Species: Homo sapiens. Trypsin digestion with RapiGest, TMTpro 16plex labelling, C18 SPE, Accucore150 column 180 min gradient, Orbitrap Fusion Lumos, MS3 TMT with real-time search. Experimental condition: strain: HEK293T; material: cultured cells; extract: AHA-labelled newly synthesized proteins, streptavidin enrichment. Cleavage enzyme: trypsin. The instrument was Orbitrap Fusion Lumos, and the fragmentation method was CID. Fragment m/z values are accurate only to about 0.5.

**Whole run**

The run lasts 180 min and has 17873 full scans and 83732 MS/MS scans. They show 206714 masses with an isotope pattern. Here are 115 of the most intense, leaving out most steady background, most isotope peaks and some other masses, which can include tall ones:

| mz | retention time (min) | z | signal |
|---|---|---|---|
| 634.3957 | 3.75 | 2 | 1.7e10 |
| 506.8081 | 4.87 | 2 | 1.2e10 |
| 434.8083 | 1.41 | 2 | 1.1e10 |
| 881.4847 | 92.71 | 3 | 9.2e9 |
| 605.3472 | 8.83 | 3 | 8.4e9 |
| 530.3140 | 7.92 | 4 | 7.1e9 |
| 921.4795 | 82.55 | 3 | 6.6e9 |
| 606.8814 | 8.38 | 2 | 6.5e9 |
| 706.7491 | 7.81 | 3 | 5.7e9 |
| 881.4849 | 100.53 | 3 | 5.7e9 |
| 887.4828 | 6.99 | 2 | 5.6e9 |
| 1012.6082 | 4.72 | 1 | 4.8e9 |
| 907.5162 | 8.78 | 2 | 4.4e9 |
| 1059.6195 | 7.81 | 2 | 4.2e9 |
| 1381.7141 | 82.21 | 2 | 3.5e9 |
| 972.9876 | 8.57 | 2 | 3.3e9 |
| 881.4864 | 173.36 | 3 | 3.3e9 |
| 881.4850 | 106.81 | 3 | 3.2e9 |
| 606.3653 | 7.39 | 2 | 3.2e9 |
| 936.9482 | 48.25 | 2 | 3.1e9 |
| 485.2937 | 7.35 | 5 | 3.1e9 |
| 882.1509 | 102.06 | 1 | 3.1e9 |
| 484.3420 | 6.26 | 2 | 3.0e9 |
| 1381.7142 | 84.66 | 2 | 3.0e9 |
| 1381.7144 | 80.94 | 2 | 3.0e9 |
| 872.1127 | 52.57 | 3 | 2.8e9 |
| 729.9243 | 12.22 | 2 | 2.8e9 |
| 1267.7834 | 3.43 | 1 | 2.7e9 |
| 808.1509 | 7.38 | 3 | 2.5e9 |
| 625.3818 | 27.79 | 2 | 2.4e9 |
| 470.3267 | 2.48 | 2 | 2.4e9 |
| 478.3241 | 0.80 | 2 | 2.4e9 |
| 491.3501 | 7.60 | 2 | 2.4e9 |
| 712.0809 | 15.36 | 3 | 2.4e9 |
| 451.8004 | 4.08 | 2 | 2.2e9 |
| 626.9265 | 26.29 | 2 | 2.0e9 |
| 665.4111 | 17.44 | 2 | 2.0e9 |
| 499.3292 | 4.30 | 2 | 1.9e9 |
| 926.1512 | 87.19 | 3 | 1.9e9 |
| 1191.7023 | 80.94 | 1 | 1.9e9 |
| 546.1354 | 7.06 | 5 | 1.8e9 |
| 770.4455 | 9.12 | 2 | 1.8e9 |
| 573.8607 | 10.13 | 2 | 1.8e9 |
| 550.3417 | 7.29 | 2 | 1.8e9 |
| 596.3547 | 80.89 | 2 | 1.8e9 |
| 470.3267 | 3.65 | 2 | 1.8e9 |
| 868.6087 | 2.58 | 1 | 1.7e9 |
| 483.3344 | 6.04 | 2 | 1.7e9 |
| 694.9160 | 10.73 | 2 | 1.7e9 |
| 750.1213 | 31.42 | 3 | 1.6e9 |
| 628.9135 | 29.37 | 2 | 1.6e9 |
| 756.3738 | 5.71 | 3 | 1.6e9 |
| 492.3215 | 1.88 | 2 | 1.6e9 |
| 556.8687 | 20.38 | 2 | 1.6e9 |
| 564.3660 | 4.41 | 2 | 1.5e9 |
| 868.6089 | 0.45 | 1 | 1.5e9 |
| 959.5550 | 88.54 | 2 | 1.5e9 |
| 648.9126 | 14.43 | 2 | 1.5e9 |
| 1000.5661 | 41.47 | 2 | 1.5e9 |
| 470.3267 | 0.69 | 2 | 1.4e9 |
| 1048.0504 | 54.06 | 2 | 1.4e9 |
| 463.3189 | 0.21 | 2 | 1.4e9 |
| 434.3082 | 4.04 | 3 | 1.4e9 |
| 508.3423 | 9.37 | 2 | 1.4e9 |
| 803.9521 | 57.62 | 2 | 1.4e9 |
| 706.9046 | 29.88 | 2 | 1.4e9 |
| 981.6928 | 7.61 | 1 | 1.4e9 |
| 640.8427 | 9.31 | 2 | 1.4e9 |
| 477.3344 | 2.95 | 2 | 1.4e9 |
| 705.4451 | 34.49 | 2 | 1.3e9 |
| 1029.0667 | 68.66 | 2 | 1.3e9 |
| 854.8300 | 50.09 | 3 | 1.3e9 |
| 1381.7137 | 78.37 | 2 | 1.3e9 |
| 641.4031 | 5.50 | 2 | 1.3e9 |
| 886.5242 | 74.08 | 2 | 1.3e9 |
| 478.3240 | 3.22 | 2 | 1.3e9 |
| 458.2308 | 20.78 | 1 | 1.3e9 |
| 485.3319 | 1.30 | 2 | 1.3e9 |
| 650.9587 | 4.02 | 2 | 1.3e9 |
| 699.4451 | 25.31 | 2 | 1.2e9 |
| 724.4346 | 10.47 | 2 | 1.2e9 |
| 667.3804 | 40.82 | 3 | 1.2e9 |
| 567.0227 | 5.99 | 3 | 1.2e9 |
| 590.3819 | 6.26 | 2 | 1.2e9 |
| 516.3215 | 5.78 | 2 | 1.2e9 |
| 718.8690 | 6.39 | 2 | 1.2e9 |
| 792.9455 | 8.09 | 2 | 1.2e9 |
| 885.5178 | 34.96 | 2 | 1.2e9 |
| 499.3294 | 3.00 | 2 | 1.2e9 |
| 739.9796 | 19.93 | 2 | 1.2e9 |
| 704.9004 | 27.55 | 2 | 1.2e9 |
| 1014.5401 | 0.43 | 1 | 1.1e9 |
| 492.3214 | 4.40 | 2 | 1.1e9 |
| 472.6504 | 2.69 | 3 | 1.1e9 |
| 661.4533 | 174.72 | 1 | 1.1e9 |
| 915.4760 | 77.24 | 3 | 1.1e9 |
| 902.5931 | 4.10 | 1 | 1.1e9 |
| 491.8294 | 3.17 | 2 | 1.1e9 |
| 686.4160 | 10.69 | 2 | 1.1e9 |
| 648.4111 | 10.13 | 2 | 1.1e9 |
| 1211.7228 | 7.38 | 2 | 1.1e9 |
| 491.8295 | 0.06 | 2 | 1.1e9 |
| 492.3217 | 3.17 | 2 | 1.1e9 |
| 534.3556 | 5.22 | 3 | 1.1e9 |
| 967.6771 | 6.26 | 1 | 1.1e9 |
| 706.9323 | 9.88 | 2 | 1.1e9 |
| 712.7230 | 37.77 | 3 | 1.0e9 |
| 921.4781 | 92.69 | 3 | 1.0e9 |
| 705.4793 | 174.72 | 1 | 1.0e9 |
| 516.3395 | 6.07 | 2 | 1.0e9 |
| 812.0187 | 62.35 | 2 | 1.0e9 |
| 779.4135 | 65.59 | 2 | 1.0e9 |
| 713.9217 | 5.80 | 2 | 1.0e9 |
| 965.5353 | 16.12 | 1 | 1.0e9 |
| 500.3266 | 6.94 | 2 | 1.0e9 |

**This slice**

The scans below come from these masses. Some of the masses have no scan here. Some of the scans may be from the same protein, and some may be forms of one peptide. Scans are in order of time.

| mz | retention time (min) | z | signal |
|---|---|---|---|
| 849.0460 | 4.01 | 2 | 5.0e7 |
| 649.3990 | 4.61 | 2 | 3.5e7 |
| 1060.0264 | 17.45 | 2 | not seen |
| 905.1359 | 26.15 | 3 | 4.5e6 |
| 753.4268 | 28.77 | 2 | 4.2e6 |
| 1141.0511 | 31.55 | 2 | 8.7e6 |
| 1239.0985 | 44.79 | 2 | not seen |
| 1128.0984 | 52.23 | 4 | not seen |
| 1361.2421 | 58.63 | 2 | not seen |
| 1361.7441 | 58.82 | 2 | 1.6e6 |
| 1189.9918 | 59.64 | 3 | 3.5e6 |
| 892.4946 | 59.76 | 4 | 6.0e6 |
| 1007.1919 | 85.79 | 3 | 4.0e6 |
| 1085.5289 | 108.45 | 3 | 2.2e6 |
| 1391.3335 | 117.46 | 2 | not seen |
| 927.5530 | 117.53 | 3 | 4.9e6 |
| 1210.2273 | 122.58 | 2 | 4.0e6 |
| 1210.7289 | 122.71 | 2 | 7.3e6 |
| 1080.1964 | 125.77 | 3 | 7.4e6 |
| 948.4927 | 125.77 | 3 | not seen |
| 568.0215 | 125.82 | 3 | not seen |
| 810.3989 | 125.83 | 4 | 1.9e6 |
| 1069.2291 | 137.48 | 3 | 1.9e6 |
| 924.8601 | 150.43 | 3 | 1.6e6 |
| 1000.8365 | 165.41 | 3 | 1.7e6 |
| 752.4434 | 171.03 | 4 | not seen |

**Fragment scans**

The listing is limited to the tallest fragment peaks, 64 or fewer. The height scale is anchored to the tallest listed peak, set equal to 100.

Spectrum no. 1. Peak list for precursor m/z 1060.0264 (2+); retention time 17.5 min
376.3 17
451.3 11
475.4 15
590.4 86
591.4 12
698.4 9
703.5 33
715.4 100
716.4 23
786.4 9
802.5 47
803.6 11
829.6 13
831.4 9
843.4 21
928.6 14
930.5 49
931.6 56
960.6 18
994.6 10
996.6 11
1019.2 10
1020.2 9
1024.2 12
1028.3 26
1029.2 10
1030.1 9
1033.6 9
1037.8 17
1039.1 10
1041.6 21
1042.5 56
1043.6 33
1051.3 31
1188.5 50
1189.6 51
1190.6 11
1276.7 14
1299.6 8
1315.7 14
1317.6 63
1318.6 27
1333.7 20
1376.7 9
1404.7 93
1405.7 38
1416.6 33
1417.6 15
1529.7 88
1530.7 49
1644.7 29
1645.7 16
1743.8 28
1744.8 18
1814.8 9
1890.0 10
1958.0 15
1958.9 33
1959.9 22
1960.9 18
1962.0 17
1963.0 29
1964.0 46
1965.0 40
Peptide: [TMTpro]-AVDLVEEESGAPGEEQR (0.99)
Protein: Pre-mRNA-splicing factor ATP-dependent RNA helicase DHX16 (DHX16, O60231)
Annotated peaks:
  715.4 y6
  1404.7 b11
  1529.7 y14
  590.4 b3
  1317.6 y12
  1042.5 y10-NH3 or b7-H2O
  931.6 b6
  1189.6 b8
  1188.5 y11
  1530.7 y14 iso1
  930.5 y9
  802.5 b5
  1405.7 b11 iso1
  1416.6 y13
  703.5 b4
  1051.3 parent-H2O²⁺
  1644.7 y15
  1743.8 y16
  1318.6 y12 iso1
  716.4 y6 iso1
  843.4 y8
  1333.7 b10
  1744.8 y16 iso1
  376.3 b1
  1645.7 y15 iso1
  475.4 b2
  1417.6 y13 iso1
  1276.7 b9
  1315.7 b10-H2O
  591.4 b3 iso1
  1190.6 b8 iso1
  803.6 b5 iso1
  698.4 y6-NH3
  786.4 y7
  1299.6 y12-H2O

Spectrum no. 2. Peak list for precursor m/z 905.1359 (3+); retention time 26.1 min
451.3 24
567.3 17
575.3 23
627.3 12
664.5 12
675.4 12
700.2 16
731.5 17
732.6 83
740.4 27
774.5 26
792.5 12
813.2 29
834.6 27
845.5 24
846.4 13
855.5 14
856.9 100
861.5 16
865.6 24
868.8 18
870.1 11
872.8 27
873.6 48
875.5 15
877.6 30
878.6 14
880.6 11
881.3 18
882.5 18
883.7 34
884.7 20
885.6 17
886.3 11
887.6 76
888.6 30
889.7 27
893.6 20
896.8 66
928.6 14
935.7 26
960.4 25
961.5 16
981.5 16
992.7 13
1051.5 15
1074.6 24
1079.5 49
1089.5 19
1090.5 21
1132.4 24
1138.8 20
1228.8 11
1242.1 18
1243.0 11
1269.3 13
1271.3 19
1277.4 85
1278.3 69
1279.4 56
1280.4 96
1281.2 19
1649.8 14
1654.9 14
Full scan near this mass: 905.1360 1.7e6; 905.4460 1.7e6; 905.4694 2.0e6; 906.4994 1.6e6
Peptide: [TMTpro]-FDYDDEPEAVEESK[TMTpro]K[TMTpro] (0.90)
Protein: SR-related and CTD-associated factor 4 (SCAF4, O95104)
Annotated peaks:
  883.7 y2
  877.6 y10²⁺
  813.2 y9²⁺
  872.8 b12²⁺
  960.4 b5
  845.5 b4
  451.3 y1
  865.6 y2-H2O
  884.7 y2 iso1
  1089.5 b6
  567.3 b2
  961.5 b5 iso1
  700.2 y7²⁺
  846.4 b4 iso1
  992.7 y12²⁺
  664.5 y6²⁺
  1228.8 y5

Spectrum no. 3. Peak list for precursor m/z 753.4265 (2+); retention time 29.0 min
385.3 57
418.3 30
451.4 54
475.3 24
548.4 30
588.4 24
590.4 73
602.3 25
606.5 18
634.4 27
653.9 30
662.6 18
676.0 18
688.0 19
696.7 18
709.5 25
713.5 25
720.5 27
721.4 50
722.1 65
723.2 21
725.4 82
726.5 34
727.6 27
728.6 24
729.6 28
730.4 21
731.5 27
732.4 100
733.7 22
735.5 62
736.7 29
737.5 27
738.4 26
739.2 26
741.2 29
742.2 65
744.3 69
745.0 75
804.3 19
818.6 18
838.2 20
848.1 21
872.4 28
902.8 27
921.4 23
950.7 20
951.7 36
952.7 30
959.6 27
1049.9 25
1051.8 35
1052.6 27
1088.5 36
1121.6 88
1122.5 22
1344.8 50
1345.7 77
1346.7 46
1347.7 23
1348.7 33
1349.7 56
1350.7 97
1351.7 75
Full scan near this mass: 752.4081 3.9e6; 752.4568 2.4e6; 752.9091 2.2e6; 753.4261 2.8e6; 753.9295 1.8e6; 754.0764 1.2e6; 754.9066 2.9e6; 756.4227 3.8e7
Peptide: [TMTpro]-LESIATSDIPR (0.98)
Protein: DNA polymerase subunit gamma-1 (POLG, P54098)
Annotated peaks:
  1121.6 b8
  744.3 parent-H2O²⁺
  385.3 y3
  1088.5 y10
  418.3 b1
  729.6 b4-H2O
  872.4 y8
  959.6 y9
  634.4 b3
  1122.5 b8 iso1
  606.5 a3
  818.6 b5

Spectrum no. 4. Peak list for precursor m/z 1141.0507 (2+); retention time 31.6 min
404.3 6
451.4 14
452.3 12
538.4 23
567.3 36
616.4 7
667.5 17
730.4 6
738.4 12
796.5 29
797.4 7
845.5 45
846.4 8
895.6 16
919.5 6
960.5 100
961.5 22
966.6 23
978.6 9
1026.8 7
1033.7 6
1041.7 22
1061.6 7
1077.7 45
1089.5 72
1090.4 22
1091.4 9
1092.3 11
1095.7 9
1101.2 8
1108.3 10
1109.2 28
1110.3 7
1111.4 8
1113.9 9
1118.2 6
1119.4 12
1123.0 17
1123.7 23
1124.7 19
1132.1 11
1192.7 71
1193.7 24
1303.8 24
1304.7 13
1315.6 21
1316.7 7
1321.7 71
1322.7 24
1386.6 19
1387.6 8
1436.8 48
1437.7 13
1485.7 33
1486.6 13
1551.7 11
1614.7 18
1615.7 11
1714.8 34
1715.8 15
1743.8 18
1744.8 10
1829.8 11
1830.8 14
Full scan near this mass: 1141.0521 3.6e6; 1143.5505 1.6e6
Against scan 2, the neutral mass is about 432.30 Da lighter. Recurring here: scan 2's b2, b4, b5, b6 and y1. Shifted by that mass: scan 2's y5 to 796.5 (y4 here).
Peptide: [TMTpro]-FDYDDEPEAVEESK[TMTpro] (0.99)
Protein: SR-related and CTD-associated factor 4 (SCAF4, O95104)
Annotated peaks:
  960.5 b5
  1089.5 b6
  1321.7 y9
  1192.7 y8
  1436.8 y10
  845.5 b4
  567.3 b2
  1714.8 y12
  1485.7 b10
  796.5 y4
  1303.8 y9-H2O
  1322.7 y9 iso1
  1193.7 y8 iso1
  966.6 y6
  538.4 y2
  1090.4 b6 iso1
  961.5 b5 iso1
  1315.6 b8
  1386.6 b9
  1743.8 b12
  1614.7 b11
  667.5 y3
  895.6 y5
  1715.8 y12 iso1
  1830.8 b13
  451.4 y1
  1486.6 b10 iso1
  1437.7 y10 iso1
  452.3 b1
  1829.8 y13
  1551.7 y11
  1132.1 parent-H2O²⁺
  1615.7 b11 iso1
  1744.8 b12 iso1
  1095.7 y7
  846.4 b4 iso1
  1387.6 b9 iso1
  1316.7 b8 iso1
  797.4 y4 iso1
  1061.6 a6
  730.4 b3

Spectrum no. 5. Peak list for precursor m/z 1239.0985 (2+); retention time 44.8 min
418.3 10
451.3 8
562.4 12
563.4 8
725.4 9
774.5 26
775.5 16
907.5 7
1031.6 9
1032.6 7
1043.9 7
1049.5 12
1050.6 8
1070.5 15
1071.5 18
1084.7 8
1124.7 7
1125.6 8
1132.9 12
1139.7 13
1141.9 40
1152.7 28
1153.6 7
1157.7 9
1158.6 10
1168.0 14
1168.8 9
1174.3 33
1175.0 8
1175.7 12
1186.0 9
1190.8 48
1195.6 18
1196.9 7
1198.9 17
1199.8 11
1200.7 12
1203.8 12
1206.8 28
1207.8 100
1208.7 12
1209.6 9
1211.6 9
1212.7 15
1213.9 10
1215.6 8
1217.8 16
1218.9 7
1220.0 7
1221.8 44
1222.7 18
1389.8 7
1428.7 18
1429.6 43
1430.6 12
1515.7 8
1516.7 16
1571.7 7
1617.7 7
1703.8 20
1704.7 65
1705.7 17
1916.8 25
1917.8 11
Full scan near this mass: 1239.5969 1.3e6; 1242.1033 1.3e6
Peptide: [TMTpro]-LGSPDSTSPSSSPTFWNYSR (0.90)
Protein: Transmembrane protein 209 (TMEM209, Q96SK2)
Annotated peaks:
  774.5 b5
  1703.8 y15
  1428.7 y12
  775.5 b5 iso1
  1070.5 y8
  1139.7 y9-H2O
  1049.5 b8
  562.4 b3
  418.3 b1
  1157.7 y9
  1031.6 b8-H2O
  725.4 y5
  1215.6 b10-H2O
  1515.7 y13
  1050.6 b8 iso1
  1032.6 b8-H2O iso1
  1389.8 b12-H2O

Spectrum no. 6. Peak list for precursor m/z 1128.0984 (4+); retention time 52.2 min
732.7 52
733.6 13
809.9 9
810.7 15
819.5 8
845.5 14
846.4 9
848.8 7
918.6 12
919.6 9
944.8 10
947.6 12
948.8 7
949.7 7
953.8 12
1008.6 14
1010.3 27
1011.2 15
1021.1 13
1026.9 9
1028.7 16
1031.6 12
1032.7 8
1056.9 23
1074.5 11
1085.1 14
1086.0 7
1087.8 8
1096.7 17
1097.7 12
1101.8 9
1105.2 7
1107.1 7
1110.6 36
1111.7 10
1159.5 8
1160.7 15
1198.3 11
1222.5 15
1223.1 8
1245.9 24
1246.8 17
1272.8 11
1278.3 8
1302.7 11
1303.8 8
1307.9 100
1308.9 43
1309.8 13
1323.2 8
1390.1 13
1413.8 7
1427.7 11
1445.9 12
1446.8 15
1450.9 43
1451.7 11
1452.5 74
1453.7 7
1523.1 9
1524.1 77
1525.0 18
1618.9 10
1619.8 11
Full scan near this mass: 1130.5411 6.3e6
Peptide: [TMTpro]-GVSEAAVLK[TMTpro]PSEELPAEATSSVEPEK[TMTpro]DSGSAAEAPR via the M+1 peak (0.35); or none of these (0.65)
Protein: SR-related and CTD-associated factor 4 (SCAF4, O95104), if the peptide is right
Annotated peaks:
  732.7 b9²⁺
  1245.9 y22²⁺
  845.5 y9
  1445.9 b23²⁺ or b9-H2O
  953.8 b13²⁺
  918.6 b7
  1031.6 b8
  1302.7 y23²⁺
  1618.9 y13
  846.4 y9 iso1
  809.9 y13²⁺
  919.6 b7 iso1
  1523.1 y27²⁺
  1278.3 y32³⁺
  819.5 b6
  1032.7 b8 iso1

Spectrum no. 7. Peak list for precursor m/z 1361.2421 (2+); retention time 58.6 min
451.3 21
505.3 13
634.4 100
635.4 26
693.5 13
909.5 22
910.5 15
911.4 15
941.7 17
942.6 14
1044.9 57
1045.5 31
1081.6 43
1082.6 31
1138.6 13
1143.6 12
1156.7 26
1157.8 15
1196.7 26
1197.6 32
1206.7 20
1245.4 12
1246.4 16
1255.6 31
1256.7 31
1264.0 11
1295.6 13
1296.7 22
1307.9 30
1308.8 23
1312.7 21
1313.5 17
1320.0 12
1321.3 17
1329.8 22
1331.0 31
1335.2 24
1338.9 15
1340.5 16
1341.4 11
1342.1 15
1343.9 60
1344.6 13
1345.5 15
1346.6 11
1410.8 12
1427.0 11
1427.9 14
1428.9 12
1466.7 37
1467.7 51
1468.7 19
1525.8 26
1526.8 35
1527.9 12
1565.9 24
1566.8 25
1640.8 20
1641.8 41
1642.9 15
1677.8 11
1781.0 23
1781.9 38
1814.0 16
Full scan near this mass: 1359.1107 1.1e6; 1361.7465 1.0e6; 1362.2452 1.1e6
Peptide: [TMTpro]-TVEPPISQVGNVDTASELEK[TMTpro] (0.99)
Protein: SR-related and CTD-associated factor 4 (SCAF4, O95104)
Annotated peaks:
  634.4 b3
  1044.9 y17²⁺
  1081.6 y7
  1466.7 y11
  1082.6 y7 iso1
  1255.6 b9
  1256.7 b9 iso1
  1196.7 y8
  635.4 b3 iso1
  1156.7 b8
  1525.8 b12
  1566.8 y12 iso1
  1565.9 y12
  1781.0 y14
  909.5 y5
  1312.7 b10
  451.3 y1
  1640.8 b13
  941.7 b6
  910.5 y5 iso1
  1157.8 b8 iso1
  505.3 b2
  693.5 y3

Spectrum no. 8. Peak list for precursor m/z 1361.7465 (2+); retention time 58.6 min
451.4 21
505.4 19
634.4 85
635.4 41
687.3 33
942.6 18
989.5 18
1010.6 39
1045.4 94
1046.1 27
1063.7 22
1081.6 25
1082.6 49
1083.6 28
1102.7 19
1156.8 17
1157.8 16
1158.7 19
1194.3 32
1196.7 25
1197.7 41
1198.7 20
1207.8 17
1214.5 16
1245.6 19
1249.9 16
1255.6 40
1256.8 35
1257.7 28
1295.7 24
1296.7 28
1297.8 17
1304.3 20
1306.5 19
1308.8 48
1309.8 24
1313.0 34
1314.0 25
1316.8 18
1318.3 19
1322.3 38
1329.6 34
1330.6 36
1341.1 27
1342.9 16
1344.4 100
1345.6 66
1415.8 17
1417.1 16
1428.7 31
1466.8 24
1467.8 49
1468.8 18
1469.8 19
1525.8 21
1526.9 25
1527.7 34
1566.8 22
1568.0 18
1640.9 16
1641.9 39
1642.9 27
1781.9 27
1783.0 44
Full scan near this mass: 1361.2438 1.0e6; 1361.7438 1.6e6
Compared with scan 7, the neutral mass is about 1.01 Da heavier. Recurring here: scan 7's b2, b3, b8, y1, y7, y8 and y17²⁺.
Peptide: [TMTpro]-TVEPPISQVGN[Deamidated]VDTASELEK[TMTpro] (0.65); or [TMTpro]-TVEPPISQVGNVDTASELEK[TMTpro] via the M+1 peak (0.25)
Either deamidation, or the instrument picked a heavier isotope.
Protein: SR-related and CTD-associated factor 4 (SCAF4, O95104)
Annotated peaks, assuming the first:
  1045.4 y17²⁺
  634.4 b3
  1467.8 y11
  635.4 b3 iso1
  1010.6 b7-H2O
  1641.9 b13
  1642.9 b13 iso1
  1781.9 y14
  1196.7 y8
  1081.6 y7
  1526.9 b12
  1295.7 y9
  1566.8 y12
  1063.7 y7-H2O
  451.4 y1
  505.4 b2
  1468.8 y11 iso1
  1156.8 b8

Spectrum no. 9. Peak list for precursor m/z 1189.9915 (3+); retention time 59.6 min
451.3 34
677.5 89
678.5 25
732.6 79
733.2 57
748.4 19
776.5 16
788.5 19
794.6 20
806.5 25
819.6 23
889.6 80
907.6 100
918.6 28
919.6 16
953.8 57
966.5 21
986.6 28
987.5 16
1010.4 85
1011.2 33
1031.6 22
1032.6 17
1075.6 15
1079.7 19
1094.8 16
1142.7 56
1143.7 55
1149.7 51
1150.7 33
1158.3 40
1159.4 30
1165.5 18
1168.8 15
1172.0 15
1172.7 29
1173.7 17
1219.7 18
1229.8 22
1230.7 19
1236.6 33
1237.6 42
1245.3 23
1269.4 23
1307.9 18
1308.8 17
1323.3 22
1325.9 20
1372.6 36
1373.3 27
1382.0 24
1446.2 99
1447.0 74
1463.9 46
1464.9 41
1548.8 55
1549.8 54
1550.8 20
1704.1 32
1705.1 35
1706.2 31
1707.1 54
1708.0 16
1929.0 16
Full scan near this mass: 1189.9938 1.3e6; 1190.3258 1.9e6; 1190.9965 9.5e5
Peptide: [TMTpro]-GVSEAAVLK[TMTpro]PSEELPAEATSSVEPEK[TMTpro] via the M+1 peak (0.99)
Protein: SR-related and CTD-associated factor 4 (SCAF4, O95104)
Annotated peaks:
  1446.2 y22²⁺ or b23²⁺
  677.5 y3
  1010.4 b14²⁺
  732.6 b9²⁺
  953.8 b13²⁺
  1548.8 y12
  1549.8 y12 iso1
  1149.7 b17-H2O²⁺
  1463.9 b9
  1464.9 b9 iso1
  451.3 y1
  918.6 b7
  806.5 y4
  678.5 y3 iso1
  819.6 b6
  1031.6 b8
  748.4 b5
  1079.7 y7
  788.5 y4-H2O
  1032.6 b8 iso1
  919.6 b7 iso1

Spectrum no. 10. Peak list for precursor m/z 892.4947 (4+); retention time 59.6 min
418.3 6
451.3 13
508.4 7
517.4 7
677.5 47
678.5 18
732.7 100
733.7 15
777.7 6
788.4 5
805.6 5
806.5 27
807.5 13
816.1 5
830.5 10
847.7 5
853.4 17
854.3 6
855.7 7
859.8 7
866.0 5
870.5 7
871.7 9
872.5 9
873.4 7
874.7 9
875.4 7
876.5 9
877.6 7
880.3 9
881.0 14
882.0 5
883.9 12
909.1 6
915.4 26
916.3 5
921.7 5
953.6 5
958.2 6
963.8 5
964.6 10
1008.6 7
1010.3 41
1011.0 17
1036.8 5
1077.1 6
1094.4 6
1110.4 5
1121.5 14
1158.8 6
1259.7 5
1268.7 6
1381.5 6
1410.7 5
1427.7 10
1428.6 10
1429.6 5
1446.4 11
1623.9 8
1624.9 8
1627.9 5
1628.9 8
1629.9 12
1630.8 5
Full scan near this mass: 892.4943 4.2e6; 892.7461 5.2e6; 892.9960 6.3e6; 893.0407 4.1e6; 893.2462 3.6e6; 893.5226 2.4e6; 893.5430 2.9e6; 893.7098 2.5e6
Peptide: [TMTpro]-GVSEAAVLK[TMTpro]PSEELPAEATSSVEPEK[TMTpro] (0.90)
Protein: SR-related and CTD-associated factor 4 (SCAF4, O95104)
Annotated peaks:
  732.7 b9²⁺
  677.5 y3
  1010.3 b14²⁺
  806.5 y4
  678.5 y3 iso1
  451.3 y1
  807.5 y4 iso1
  883.9 y19³⁺
  1629.9 b11-H2O
  964.6 y22³⁺
  880.3 b12-H2O²⁺
  1158.8 b17²⁺
  1268.7 y18²⁺
  1094.4 b16²⁺
  1381.5 b22²⁺
  788.4 y4-H2O
  953.6 b13²⁺
  1630.8 b11-H2O iso1

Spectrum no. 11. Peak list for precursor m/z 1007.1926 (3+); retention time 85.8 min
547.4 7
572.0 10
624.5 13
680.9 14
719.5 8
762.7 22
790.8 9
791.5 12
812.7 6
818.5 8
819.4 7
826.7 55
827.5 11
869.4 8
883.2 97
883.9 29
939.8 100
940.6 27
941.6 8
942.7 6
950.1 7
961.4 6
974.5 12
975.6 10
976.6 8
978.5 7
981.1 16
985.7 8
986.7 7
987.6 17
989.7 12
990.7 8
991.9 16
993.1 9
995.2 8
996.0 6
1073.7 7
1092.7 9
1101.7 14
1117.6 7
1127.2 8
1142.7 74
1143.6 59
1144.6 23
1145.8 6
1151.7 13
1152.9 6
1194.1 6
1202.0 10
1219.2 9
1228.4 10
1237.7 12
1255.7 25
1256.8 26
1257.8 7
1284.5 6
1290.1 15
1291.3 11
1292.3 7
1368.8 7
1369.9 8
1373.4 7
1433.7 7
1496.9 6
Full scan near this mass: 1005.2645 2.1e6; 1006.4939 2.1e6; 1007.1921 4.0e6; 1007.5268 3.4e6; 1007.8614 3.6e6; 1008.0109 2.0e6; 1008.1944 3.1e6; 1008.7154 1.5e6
Peptide: [TMTpro]-HPDYDEEGLYGAILPQVVTAGTITR (0.99)
Protein: DNA polymerase subunit gamma-1 (POLG, P54098)
Annotated peaks:
  939.8 b14²⁺
  883.2 b13²⁺
  1142.7 y11
  1143.6 y11 iso1
  826.7 b12²⁺
  1256.8 b21-H2O²⁺
  1255.7 y12
  762.7 b10²⁺
  1290.1 y24²⁺
  680.9 b9²⁺
  1101.7 b17²⁺
  624.5 b8²⁺
  572.0 y11²⁺
  1202.0 b19²⁺
  1092.7 b17-H2O²⁺
  790.8 b11²⁺
  719.5 y7
  818.5 y8
  547.4 y5
  1368.8 y13
  1496.9 y15

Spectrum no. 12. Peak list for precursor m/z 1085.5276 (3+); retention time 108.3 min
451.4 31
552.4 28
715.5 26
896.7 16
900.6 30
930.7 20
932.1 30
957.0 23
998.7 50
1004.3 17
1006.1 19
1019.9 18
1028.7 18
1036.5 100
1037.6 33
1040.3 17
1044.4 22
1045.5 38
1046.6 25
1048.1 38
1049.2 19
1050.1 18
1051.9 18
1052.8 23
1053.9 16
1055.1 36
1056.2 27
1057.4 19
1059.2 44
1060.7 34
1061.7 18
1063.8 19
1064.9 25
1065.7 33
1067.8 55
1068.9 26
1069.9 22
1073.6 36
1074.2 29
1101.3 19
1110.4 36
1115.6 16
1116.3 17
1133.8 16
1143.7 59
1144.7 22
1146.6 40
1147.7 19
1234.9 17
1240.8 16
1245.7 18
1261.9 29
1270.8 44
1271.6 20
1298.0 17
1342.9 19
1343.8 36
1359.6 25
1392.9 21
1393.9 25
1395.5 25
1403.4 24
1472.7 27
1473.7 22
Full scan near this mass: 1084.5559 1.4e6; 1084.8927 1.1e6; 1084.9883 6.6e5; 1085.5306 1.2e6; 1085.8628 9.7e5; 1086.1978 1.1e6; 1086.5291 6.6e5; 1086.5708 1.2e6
Peptide: [TMTpro]-YEEM[Oxidation]YPPEIGDFAFVTDNTYTK[TMTpro] (0.99)
Protein: G2/mitotic-specific cyclin-B1 (CCNB1, P14635)
Annotated peaks:
  1036.5 b5
  1270.8 b19²⁺
  1146.6 y7
  1045.5 y6
  1055.1 b15²⁺
  1110.4 y17²⁺
  1037.6 b5 iso1
  451.4 y1
  932.1 b13²⁺
  552.4 y2
  1472.7 b9
  715.5 y3
  1046.6 y6 iso1
  1359.6 b8
  1473.7 b9 iso1
  1392.9 y9
  930.7 y5
  1101.3 y17-H2O²⁺
  1147.7 y7 iso1
  1245.7 y8
  1115.6 b6-H2O
  896.7 b12²⁺

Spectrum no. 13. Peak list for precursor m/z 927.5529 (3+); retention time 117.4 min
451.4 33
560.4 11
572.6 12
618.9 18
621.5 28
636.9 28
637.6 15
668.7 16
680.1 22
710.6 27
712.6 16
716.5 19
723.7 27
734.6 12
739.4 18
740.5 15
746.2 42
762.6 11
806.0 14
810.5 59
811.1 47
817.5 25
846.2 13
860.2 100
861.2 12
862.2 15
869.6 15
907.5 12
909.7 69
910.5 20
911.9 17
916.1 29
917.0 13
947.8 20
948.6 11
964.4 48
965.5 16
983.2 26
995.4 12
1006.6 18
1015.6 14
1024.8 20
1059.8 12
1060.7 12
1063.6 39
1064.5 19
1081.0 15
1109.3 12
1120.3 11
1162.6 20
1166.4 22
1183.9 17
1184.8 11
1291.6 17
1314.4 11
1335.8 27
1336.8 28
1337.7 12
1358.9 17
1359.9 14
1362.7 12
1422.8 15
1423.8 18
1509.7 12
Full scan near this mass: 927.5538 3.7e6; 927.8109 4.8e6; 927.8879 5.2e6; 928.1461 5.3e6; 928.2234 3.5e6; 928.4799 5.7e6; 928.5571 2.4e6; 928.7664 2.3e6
Peptide: [TMTpro]-YTVAPTSLVVSPGQQTLLGLK[TMTpro] (0.90)
Protein: Transmembrane protein 209 (TMEM209, Q96SK2)
Annotated peaks:
  909.7 a6
  451.4 y1
  1336.8 b10 iso1
  621.5 y3
  723.7 y11²⁺
  1335.8 b10
  680.1 y10²⁺
  1006.6 b7-H2O
  739.4 b4
  1358.9 y10
  668.7 b10²⁺ or b3
  1422.8 b11
  1081.0 b18²⁺
  1359.9 y10 iso1
  734.6 y4
  1109.3 b19²⁺

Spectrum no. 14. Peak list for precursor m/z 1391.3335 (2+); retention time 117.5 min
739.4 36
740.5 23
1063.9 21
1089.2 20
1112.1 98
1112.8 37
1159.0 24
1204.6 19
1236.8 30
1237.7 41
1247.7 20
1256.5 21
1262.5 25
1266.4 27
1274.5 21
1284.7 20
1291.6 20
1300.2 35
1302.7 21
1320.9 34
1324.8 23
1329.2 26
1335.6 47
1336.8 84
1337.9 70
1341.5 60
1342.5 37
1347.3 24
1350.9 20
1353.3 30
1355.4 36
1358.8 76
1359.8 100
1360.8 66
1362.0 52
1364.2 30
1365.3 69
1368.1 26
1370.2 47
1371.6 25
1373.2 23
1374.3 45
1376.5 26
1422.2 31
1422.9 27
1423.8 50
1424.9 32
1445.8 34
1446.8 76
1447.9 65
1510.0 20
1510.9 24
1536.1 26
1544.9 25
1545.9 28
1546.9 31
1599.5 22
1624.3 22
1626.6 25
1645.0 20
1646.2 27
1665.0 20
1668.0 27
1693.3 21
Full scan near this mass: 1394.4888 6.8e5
Peptide: [TMTpro]-YTVAPTSLVVSPGQQTLLGLK[TMTpro] via the M+1 peak (0.55); or [TMTpro]-YTVAPTSLVVSPGQQ[Deamidated]TLLGLK[TMTpro] (0.05); or none of these (0.40)
Either deamidation, or the instrument picked a heavier isotope.
Protein: Transmembrane protein 209 (TMEM209, Q96SK2), if the peptide is right
Annotated peaks, assuming the first:
  1358.8 y10
  1335.6 b10
  739.4 b4
  1445.8 y11
  1236.8 b9
  1545.9 y12 iso1
  1544.9 y12
  1204.6 y8

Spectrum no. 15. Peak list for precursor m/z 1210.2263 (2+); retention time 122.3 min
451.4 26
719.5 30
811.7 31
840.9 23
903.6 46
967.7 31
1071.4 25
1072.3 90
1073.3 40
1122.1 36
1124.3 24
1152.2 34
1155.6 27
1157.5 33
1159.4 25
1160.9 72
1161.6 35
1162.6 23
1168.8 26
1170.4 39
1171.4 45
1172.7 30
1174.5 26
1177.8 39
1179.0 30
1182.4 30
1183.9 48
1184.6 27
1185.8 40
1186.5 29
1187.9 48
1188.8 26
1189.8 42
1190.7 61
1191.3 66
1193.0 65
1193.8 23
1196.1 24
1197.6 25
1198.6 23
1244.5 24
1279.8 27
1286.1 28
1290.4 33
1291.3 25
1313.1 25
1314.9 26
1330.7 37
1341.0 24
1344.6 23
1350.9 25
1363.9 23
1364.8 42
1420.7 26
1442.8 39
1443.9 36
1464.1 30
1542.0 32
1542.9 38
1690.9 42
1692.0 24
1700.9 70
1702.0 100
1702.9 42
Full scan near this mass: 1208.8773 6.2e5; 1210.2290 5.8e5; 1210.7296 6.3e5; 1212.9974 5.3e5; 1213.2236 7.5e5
Peptide: [TMTpro]-ISTLPQLNSALVQDLAK[TMTpro] (0.65); or none of these (0.35)
Protein: G2/mitotic-specific cyclin-B1 (CCNB1, P14635), if the peptide is right
Annotated peaks:
  1700.9 y13
  1442.8 b11
  1542.9 b12 iso1
  1443.9 b11 iso1
  1161.6 y8
  1542.0 b12
  719.5 b4
  451.4 y1
  1162.6 y8 iso1

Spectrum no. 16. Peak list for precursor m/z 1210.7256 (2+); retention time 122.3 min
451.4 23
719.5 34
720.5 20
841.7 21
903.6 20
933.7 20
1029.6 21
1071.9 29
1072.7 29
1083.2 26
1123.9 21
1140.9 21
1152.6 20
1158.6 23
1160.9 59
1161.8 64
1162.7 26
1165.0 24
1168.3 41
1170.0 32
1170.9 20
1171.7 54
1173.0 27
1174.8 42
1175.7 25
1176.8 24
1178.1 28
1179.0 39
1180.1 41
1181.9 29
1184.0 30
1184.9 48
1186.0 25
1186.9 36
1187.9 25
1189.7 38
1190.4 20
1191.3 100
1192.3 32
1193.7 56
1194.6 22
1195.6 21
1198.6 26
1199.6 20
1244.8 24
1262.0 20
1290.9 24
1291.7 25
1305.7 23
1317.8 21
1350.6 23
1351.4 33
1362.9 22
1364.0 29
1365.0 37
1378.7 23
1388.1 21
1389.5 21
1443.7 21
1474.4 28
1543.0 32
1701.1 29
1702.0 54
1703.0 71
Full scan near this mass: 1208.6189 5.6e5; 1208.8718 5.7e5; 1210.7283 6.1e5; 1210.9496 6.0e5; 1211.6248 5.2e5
Peptide: [TMTpro]-ISTLPQLN[Deamidated]SALVQDLAK[TMTpro] (0.15); or [TMTpro]-ISTLPQLNSALVQDLAK[TMTpro] via the M+1 peak (0.15); or [TMTpro]-ISTLPQ[Deamidated]LNSALVQDLAK[TMTpro] (0.05); or none of these (0.65)
Either deamidation, or the instrument picked a heavier isotope.
Protein: G2/mitotic-specific cyclin-B1 (CCNB1, P14635), if the peptide is right
Annotated peaks, assuming the first:
  1161.8 y8
  1702.0 y13
  719.5 b4
  1543.0 b12
  1364.0 y10
  1162.7 y8 iso1
  451.4 y1
  1029.6 a7
  1443.7 b11
  720.5 b4 iso1

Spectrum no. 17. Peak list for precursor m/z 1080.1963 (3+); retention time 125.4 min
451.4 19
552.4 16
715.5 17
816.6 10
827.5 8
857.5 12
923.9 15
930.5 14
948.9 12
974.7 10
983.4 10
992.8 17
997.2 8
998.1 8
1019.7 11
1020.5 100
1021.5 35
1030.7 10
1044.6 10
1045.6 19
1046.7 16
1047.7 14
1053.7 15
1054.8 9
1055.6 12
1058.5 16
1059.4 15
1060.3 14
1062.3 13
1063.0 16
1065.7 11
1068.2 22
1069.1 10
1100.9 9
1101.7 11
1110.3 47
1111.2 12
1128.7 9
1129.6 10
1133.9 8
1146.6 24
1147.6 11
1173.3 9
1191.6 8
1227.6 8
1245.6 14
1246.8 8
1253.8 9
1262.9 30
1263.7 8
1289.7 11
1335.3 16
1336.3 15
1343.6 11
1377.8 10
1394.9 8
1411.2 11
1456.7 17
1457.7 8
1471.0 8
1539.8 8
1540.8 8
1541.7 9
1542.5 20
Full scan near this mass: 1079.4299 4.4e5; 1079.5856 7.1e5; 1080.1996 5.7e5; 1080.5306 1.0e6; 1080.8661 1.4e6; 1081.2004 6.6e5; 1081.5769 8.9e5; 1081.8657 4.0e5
Against scan 12, the neutral mass is about 15.99 Da lighter. The peaks in common include scan 12's y1, y2, y3, y5, y6, y7 and y17²⁺. Shifted by that mass, divided by the ion's charge: scan 12's b5 to 1020.5, b8 to 1343.6, b9 to 1456.7, b13²⁺ to 923.9, b19²⁺ to 1262.9.
Peptide: [TMTpro]-YEEMYPPEIGDFAFVTDNTYTK[TMTpro] (0.99)
Protein: G2/mitotic-specific cyclin-B1 (CCNB1, P14635)
Annotated peaks:
  1020.5 b5
  1110.3 y17²⁺
  1021.5 b5 iso1
  1262.9 b19²⁺
  1146.6 y7
  451.4 y1
  1045.6 y6
  715.5 y3
  1456.7 b9
  552.4 y2
  1335.3 b20-H2O²⁺
  1046.7 y6 iso1
  923.9 b13²⁺
  930.5 y5
  857.5 b4
  1343.6 b8
  1147.6 y7 iso1
  1129.6 y7-NH3
  816.6 y4
  1128.7 y7-H2O
  1253.8 b19-H2O²⁺
  1394.9 b21²⁺
  1457.7 b9 iso1
  1191.6 y18²⁺

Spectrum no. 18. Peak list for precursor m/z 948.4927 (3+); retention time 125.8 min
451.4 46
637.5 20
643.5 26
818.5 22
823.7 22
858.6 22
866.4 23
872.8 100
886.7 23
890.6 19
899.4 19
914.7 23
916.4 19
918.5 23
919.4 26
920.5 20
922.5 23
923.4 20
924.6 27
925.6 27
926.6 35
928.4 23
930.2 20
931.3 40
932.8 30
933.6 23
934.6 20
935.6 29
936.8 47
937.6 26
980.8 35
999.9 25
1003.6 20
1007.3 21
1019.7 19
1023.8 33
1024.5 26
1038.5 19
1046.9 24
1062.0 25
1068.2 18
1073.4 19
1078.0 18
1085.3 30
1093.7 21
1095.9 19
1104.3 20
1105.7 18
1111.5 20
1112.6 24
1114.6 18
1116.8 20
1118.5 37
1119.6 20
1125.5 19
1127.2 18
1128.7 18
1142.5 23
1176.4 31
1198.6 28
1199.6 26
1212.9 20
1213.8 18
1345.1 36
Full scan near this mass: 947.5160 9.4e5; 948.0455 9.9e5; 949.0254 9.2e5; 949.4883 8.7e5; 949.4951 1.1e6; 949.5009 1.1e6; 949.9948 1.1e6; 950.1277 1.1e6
Peptide: [TMTpro]-GPAISSWDWLDISSVNSLAEVHR (0.90)
Protein: DNA polymerase subunit gamma-1 (POLG, P54098)
Annotated peaks:
  1118.5 b8
  1198.6 y11
  643.5 b4
  1199.6 y11 iso1
  1024.5 y9
  823.7 b12²⁺
  1093.7 y10-H2O
  1119.6 b8 iso1
  1003.6 b7
  1111.5 y10

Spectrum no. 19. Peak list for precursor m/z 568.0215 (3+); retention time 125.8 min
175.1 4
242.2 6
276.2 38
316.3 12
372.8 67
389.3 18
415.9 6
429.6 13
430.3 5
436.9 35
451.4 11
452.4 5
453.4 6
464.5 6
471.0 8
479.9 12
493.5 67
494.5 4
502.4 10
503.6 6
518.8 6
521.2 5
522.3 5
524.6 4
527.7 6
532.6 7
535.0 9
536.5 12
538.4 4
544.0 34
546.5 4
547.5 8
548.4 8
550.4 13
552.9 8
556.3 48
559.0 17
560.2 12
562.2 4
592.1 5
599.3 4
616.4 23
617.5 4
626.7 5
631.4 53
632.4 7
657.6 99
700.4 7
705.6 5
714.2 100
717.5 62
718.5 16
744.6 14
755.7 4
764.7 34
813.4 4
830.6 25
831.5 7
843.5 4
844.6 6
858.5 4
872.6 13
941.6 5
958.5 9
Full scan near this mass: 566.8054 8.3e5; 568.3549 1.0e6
Peptide: [TMTpro]-AALALQITNLLTR (0.99)
Protein: DNA polymerase subunit gamma-1 (POLG, P54098)
Annotated peaks:
  714.2 b11²⁺
  657.6 b10²⁺
  493.5 b7²⁺
  372.8 b5²⁺
  717.5 y6
  631.4 b4
  276.2 y2
  436.9 b6²⁺
  544.0 b8²⁺
  764.7 b12²⁺
  830.6 y7
  616.4 y5
  389.3 y3
  718.5 y6 iso1
  744.6 b5
  872.6 b6
  479.9 y8²⁺
  536.5 y9²⁺
  316.3 b4²⁺
  502.4 y4
  535.0 b8-H2O²⁺
  958.5 y8
  471.0 y8-H2O²⁺
  632.4 b4 iso1
  831.5 y7 iso1
  415.9 y7²⁺
  617.5 y5 iso1
  175.1 y1

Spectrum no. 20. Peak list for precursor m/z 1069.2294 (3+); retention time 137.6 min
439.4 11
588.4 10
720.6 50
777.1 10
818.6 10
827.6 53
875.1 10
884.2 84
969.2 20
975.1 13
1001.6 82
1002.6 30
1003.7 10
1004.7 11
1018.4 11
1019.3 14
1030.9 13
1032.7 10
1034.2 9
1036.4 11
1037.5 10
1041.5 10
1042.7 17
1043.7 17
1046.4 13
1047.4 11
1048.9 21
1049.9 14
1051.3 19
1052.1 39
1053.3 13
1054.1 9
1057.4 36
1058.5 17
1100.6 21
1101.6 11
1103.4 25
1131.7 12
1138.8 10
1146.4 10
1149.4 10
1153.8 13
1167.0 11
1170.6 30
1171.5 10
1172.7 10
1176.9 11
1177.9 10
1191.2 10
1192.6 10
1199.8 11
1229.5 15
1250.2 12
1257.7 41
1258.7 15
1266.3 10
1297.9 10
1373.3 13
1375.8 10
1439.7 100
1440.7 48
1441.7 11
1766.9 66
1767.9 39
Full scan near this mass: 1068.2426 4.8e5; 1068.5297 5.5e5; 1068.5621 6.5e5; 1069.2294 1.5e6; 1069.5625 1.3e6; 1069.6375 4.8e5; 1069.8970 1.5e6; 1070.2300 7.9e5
Peptide: [TMTpro]-YSWTSQLSPADLIPLEVPTGASSPTQR (0.90)
Protein: DNA polymerase subunit gamma-1 (POLG, P54098)
Annotated peaks:
  1439.7 y14
  884.2 b13²⁺
  1001.6 y10
  1766.9 b13
  827.6 b12²⁺
  720.6 y14²⁺
  1440.7 y14 iso1
  1257.7 b8
  1767.9 b13 iso1
  1057.4 b6
  1002.6 y10 iso1
  1170.6 b7
  1103.4 b17²⁺
  1100.6 y11
  1058.5 b6 iso1
  1229.5 y12
  1258.7 b8 iso1
  975.1 y19²⁺
  1101.6 y11 iso1
  1018.4 y20²⁺
  875.1 b13-H2O²⁺
  777.1 y15²⁺
  1266.3 b21²⁺
  588.4 y5
  1171.5 b7 iso1

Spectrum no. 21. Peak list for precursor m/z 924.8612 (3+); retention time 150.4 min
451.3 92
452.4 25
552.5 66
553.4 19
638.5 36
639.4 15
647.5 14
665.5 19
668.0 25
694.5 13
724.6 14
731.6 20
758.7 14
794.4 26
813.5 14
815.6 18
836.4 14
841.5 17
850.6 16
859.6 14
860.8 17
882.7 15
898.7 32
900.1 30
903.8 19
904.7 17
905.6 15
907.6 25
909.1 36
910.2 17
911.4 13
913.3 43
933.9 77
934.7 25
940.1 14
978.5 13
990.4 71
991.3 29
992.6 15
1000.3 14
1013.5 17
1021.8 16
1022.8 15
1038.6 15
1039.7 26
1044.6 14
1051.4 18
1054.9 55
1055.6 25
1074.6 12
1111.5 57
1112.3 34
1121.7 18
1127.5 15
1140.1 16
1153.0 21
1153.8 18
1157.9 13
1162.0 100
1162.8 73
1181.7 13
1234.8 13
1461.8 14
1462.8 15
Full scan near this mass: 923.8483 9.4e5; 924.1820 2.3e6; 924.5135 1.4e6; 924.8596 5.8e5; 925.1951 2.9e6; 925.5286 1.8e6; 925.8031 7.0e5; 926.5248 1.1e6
Peptide: [TMTpro]-YGIPQGEALDIYQIIELTK[TMTpro] (0.90)
Protein: DNA polymerase subunit gamma-1 (POLG, P54098)
Annotated peaks:
  1162.0 b18²⁺
  451.3 y1
  933.9 b14²⁺
  990.4 b15²⁺
  552.5 y2
  1111.5 b17²⁺
  1054.9 b16²⁺
  638.5 b3
  794.4 y4
  452.4 y1 iso1
  907.6 y5
  731.6 b11²⁺
  665.5 y3
  553.4 y2 iso1
  1462.8 b11 iso1
  639.4 b3 iso1
  647.5 y3-H2O
  1461.8 b11

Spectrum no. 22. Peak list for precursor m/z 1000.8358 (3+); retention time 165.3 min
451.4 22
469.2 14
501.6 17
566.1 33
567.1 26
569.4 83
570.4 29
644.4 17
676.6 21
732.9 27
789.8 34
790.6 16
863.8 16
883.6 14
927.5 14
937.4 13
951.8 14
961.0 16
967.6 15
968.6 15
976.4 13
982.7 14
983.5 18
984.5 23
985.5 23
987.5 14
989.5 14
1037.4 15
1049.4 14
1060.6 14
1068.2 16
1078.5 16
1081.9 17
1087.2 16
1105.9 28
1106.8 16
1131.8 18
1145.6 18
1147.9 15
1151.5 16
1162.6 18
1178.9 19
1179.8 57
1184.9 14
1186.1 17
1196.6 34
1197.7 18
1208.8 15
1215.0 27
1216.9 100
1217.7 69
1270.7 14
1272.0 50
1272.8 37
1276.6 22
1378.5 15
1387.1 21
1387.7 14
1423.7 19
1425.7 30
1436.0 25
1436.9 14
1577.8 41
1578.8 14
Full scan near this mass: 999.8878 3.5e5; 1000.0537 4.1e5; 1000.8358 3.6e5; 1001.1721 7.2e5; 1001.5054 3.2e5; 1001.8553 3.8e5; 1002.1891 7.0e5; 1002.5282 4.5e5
Peptide: [Acetyl]-MDAVNAFNQELFSLMDMK[TMTpro]PPISR (0.99)
Protein: SR-related and CTD-associated factor 4 (SCAF4, O95104)
Annotated peaks:
  1216.9 b18²⁺
  569.4 y5
  1272.0 y19²⁺
  789.8 y11²⁺
  570.4 y5 iso1
  1105.9 y16²⁺
  1215.0 y18²⁺
  984.5 y14²⁺ or y6-NH3
  983.5 y6-H2O
  1162.6 b10
  644.4 b6
  501.6 y6²⁺
  863.8 y12²⁺

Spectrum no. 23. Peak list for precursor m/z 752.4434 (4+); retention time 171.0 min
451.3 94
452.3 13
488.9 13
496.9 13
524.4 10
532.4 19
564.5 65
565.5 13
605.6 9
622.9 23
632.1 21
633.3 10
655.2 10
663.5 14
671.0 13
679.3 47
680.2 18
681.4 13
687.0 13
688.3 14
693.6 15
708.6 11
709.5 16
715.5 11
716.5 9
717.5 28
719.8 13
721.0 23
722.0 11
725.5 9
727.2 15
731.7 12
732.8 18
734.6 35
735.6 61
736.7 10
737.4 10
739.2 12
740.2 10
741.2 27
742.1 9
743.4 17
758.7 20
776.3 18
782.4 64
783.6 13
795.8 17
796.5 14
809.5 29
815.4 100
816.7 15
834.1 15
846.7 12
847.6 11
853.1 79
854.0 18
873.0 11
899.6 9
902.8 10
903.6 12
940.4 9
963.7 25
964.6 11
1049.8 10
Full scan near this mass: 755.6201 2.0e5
Peptide: [TMTpro]-IQYPGIAQSIQSDVQNLLAVLK[TMTpro] (0.90)
Protein: Atypical kinase COQ8B, mitochondrial (COQ8B, Q96D53)
Annotated peaks:
  451.3 y1
  564.5 y2
  734.6 y4
  709.5 b3
  816.7 y12²⁺
  663.5 y3
  565.5 y2 iso1
  452.3 y1 iso1
  873.0 y13²⁺

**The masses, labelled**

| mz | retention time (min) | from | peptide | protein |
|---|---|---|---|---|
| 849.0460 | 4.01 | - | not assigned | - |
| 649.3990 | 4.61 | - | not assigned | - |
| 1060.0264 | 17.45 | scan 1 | [TMTpro]-AVDLVEEESGAPGEEQR | DHX16 |
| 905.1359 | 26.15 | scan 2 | [TMTpro]-FDYDDEPEAVEESK[TMTpro]K[TMTpro] | SCAF4 |
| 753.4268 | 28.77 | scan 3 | [TMTpro]-LESIATSDIPR | POLG |
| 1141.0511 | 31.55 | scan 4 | [TMTpro]-FDYDDEPEAVEESK[TMTpro] | SCAF4 |
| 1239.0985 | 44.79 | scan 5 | [TMTpro]-LGSPDSTSPSSSPTFWNYSR | TMEM209 |
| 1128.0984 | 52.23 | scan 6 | [TMTpro]-GVSEAAVLK[TMTpro]PSEELPAEATSSVEPEK[TMTpro]DSGSAAEAPR via the M+1 peak (only a guess) | SCAF4, if the peptide is right |
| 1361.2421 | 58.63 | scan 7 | [TMTpro]-TVEPPISQVGNVDTASELEK[TMTpro] | SCAF4 |
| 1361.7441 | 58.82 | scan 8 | [TMTpro]-TVEPPISQVGN[Deamidated]VDTASELEK[TMTpro] (uncertain) | SCAF4 |
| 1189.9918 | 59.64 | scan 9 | [TMTpro]-GVSEAAVLK[TMTpro]PSEELPAEATSSVEPEK[TMTpro] via the M+1 peak | SCAF4 |
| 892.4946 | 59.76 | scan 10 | [TMTpro]-GVSEAAVLK[TMTpro]PSEELPAEATSSVEPEK[TMTpro] | SCAF4 |
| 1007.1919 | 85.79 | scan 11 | [TMTpro]-HPDYDEEGLYGAILPQVVTAGTITR | POLG |
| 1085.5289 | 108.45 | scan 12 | [TMTpro]-YEEM[Oxidation]YPPEIGDFAFVTDNTYTK[TMTpro] | CCNB1 |
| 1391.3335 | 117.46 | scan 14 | [TMTpro]-YTVAPTSLVVSPGQQTLLGLK[TMTpro] via the M+1 peak (uncertain) | TMEM209, if the peptide is right |
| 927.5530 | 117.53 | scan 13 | [TMTpro]-YTVAPTSLVVSPGQQTLLGLK[TMTpro] | TMEM209 |
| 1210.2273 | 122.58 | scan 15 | [TMTpro]-ISTLPQLNSALVQDLAK[TMTpro] (uncertain) | CCNB1, if the peptide is right |
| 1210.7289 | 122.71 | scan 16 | [TMTpro]-ISTLPQLN[Deamidated]SALVQDLAK[TMTpro] (only a guess) | CCNB1, if the peptide is right |
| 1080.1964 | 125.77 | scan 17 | [TMTpro]-YEEMYPPEIGDFAFVTDNTYTK[TMTpro] | CCNB1 |
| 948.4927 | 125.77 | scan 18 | [TMTpro]-GPAISSWDWLDISSVNSLAEVHR | POLG |
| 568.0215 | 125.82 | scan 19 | [TMTpro]-AALALQITNLLTR | POLG |
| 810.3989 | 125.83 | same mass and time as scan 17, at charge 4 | [TMTpro]-YEEMYPPEIGDFAFVTDNTYTK[TMTpro] | CCNB1 |
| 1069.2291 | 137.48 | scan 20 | [TMTpro]-YSWTSQLSPADLIPLEVPTGASSPTQR | POLG |
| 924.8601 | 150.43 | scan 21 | [TMTpro]-YGIPQGEALDIYQIIELTK[TMTpro] | POLG |
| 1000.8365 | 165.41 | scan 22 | [Acetyl]-MDAVNAFNQELFSLMDMK[TMTpro]PPISR | SCAF4 |
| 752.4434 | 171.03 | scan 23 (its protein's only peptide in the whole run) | [TMTpro]-IQYPGIAQSIQSDVQNLLAVLK[TMTpro] | COQ8B (rests on one peptide) |

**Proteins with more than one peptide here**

- Scans 2, 4, 7, 8, 9, 10 and 22: 5 peptides of SR-related and CTD-associated factor 4 (SCAF4, O95104). These scans cover residues 1-23, 265-279 and 1092-1137 of its 1147 residues. Scan 6 may belong here too.
- Scans 3, 11, 18, 19, 20 and 21: 6 peptides of DNA polymerase subunit gamma-1 (POLG, P54098). These scans cover residues 233-259, 339-361, 828-852, 1061-1071, 1149-1161 and 1210-1228 of its 1239 residues.
- Scans 5 and 13: 2 peptides of Transmembrane protein 209 (TMEM209, Q96SK2). These scans cover residues 88-108 and 258-277 of its 561 residues. Scan 14 may belong here too.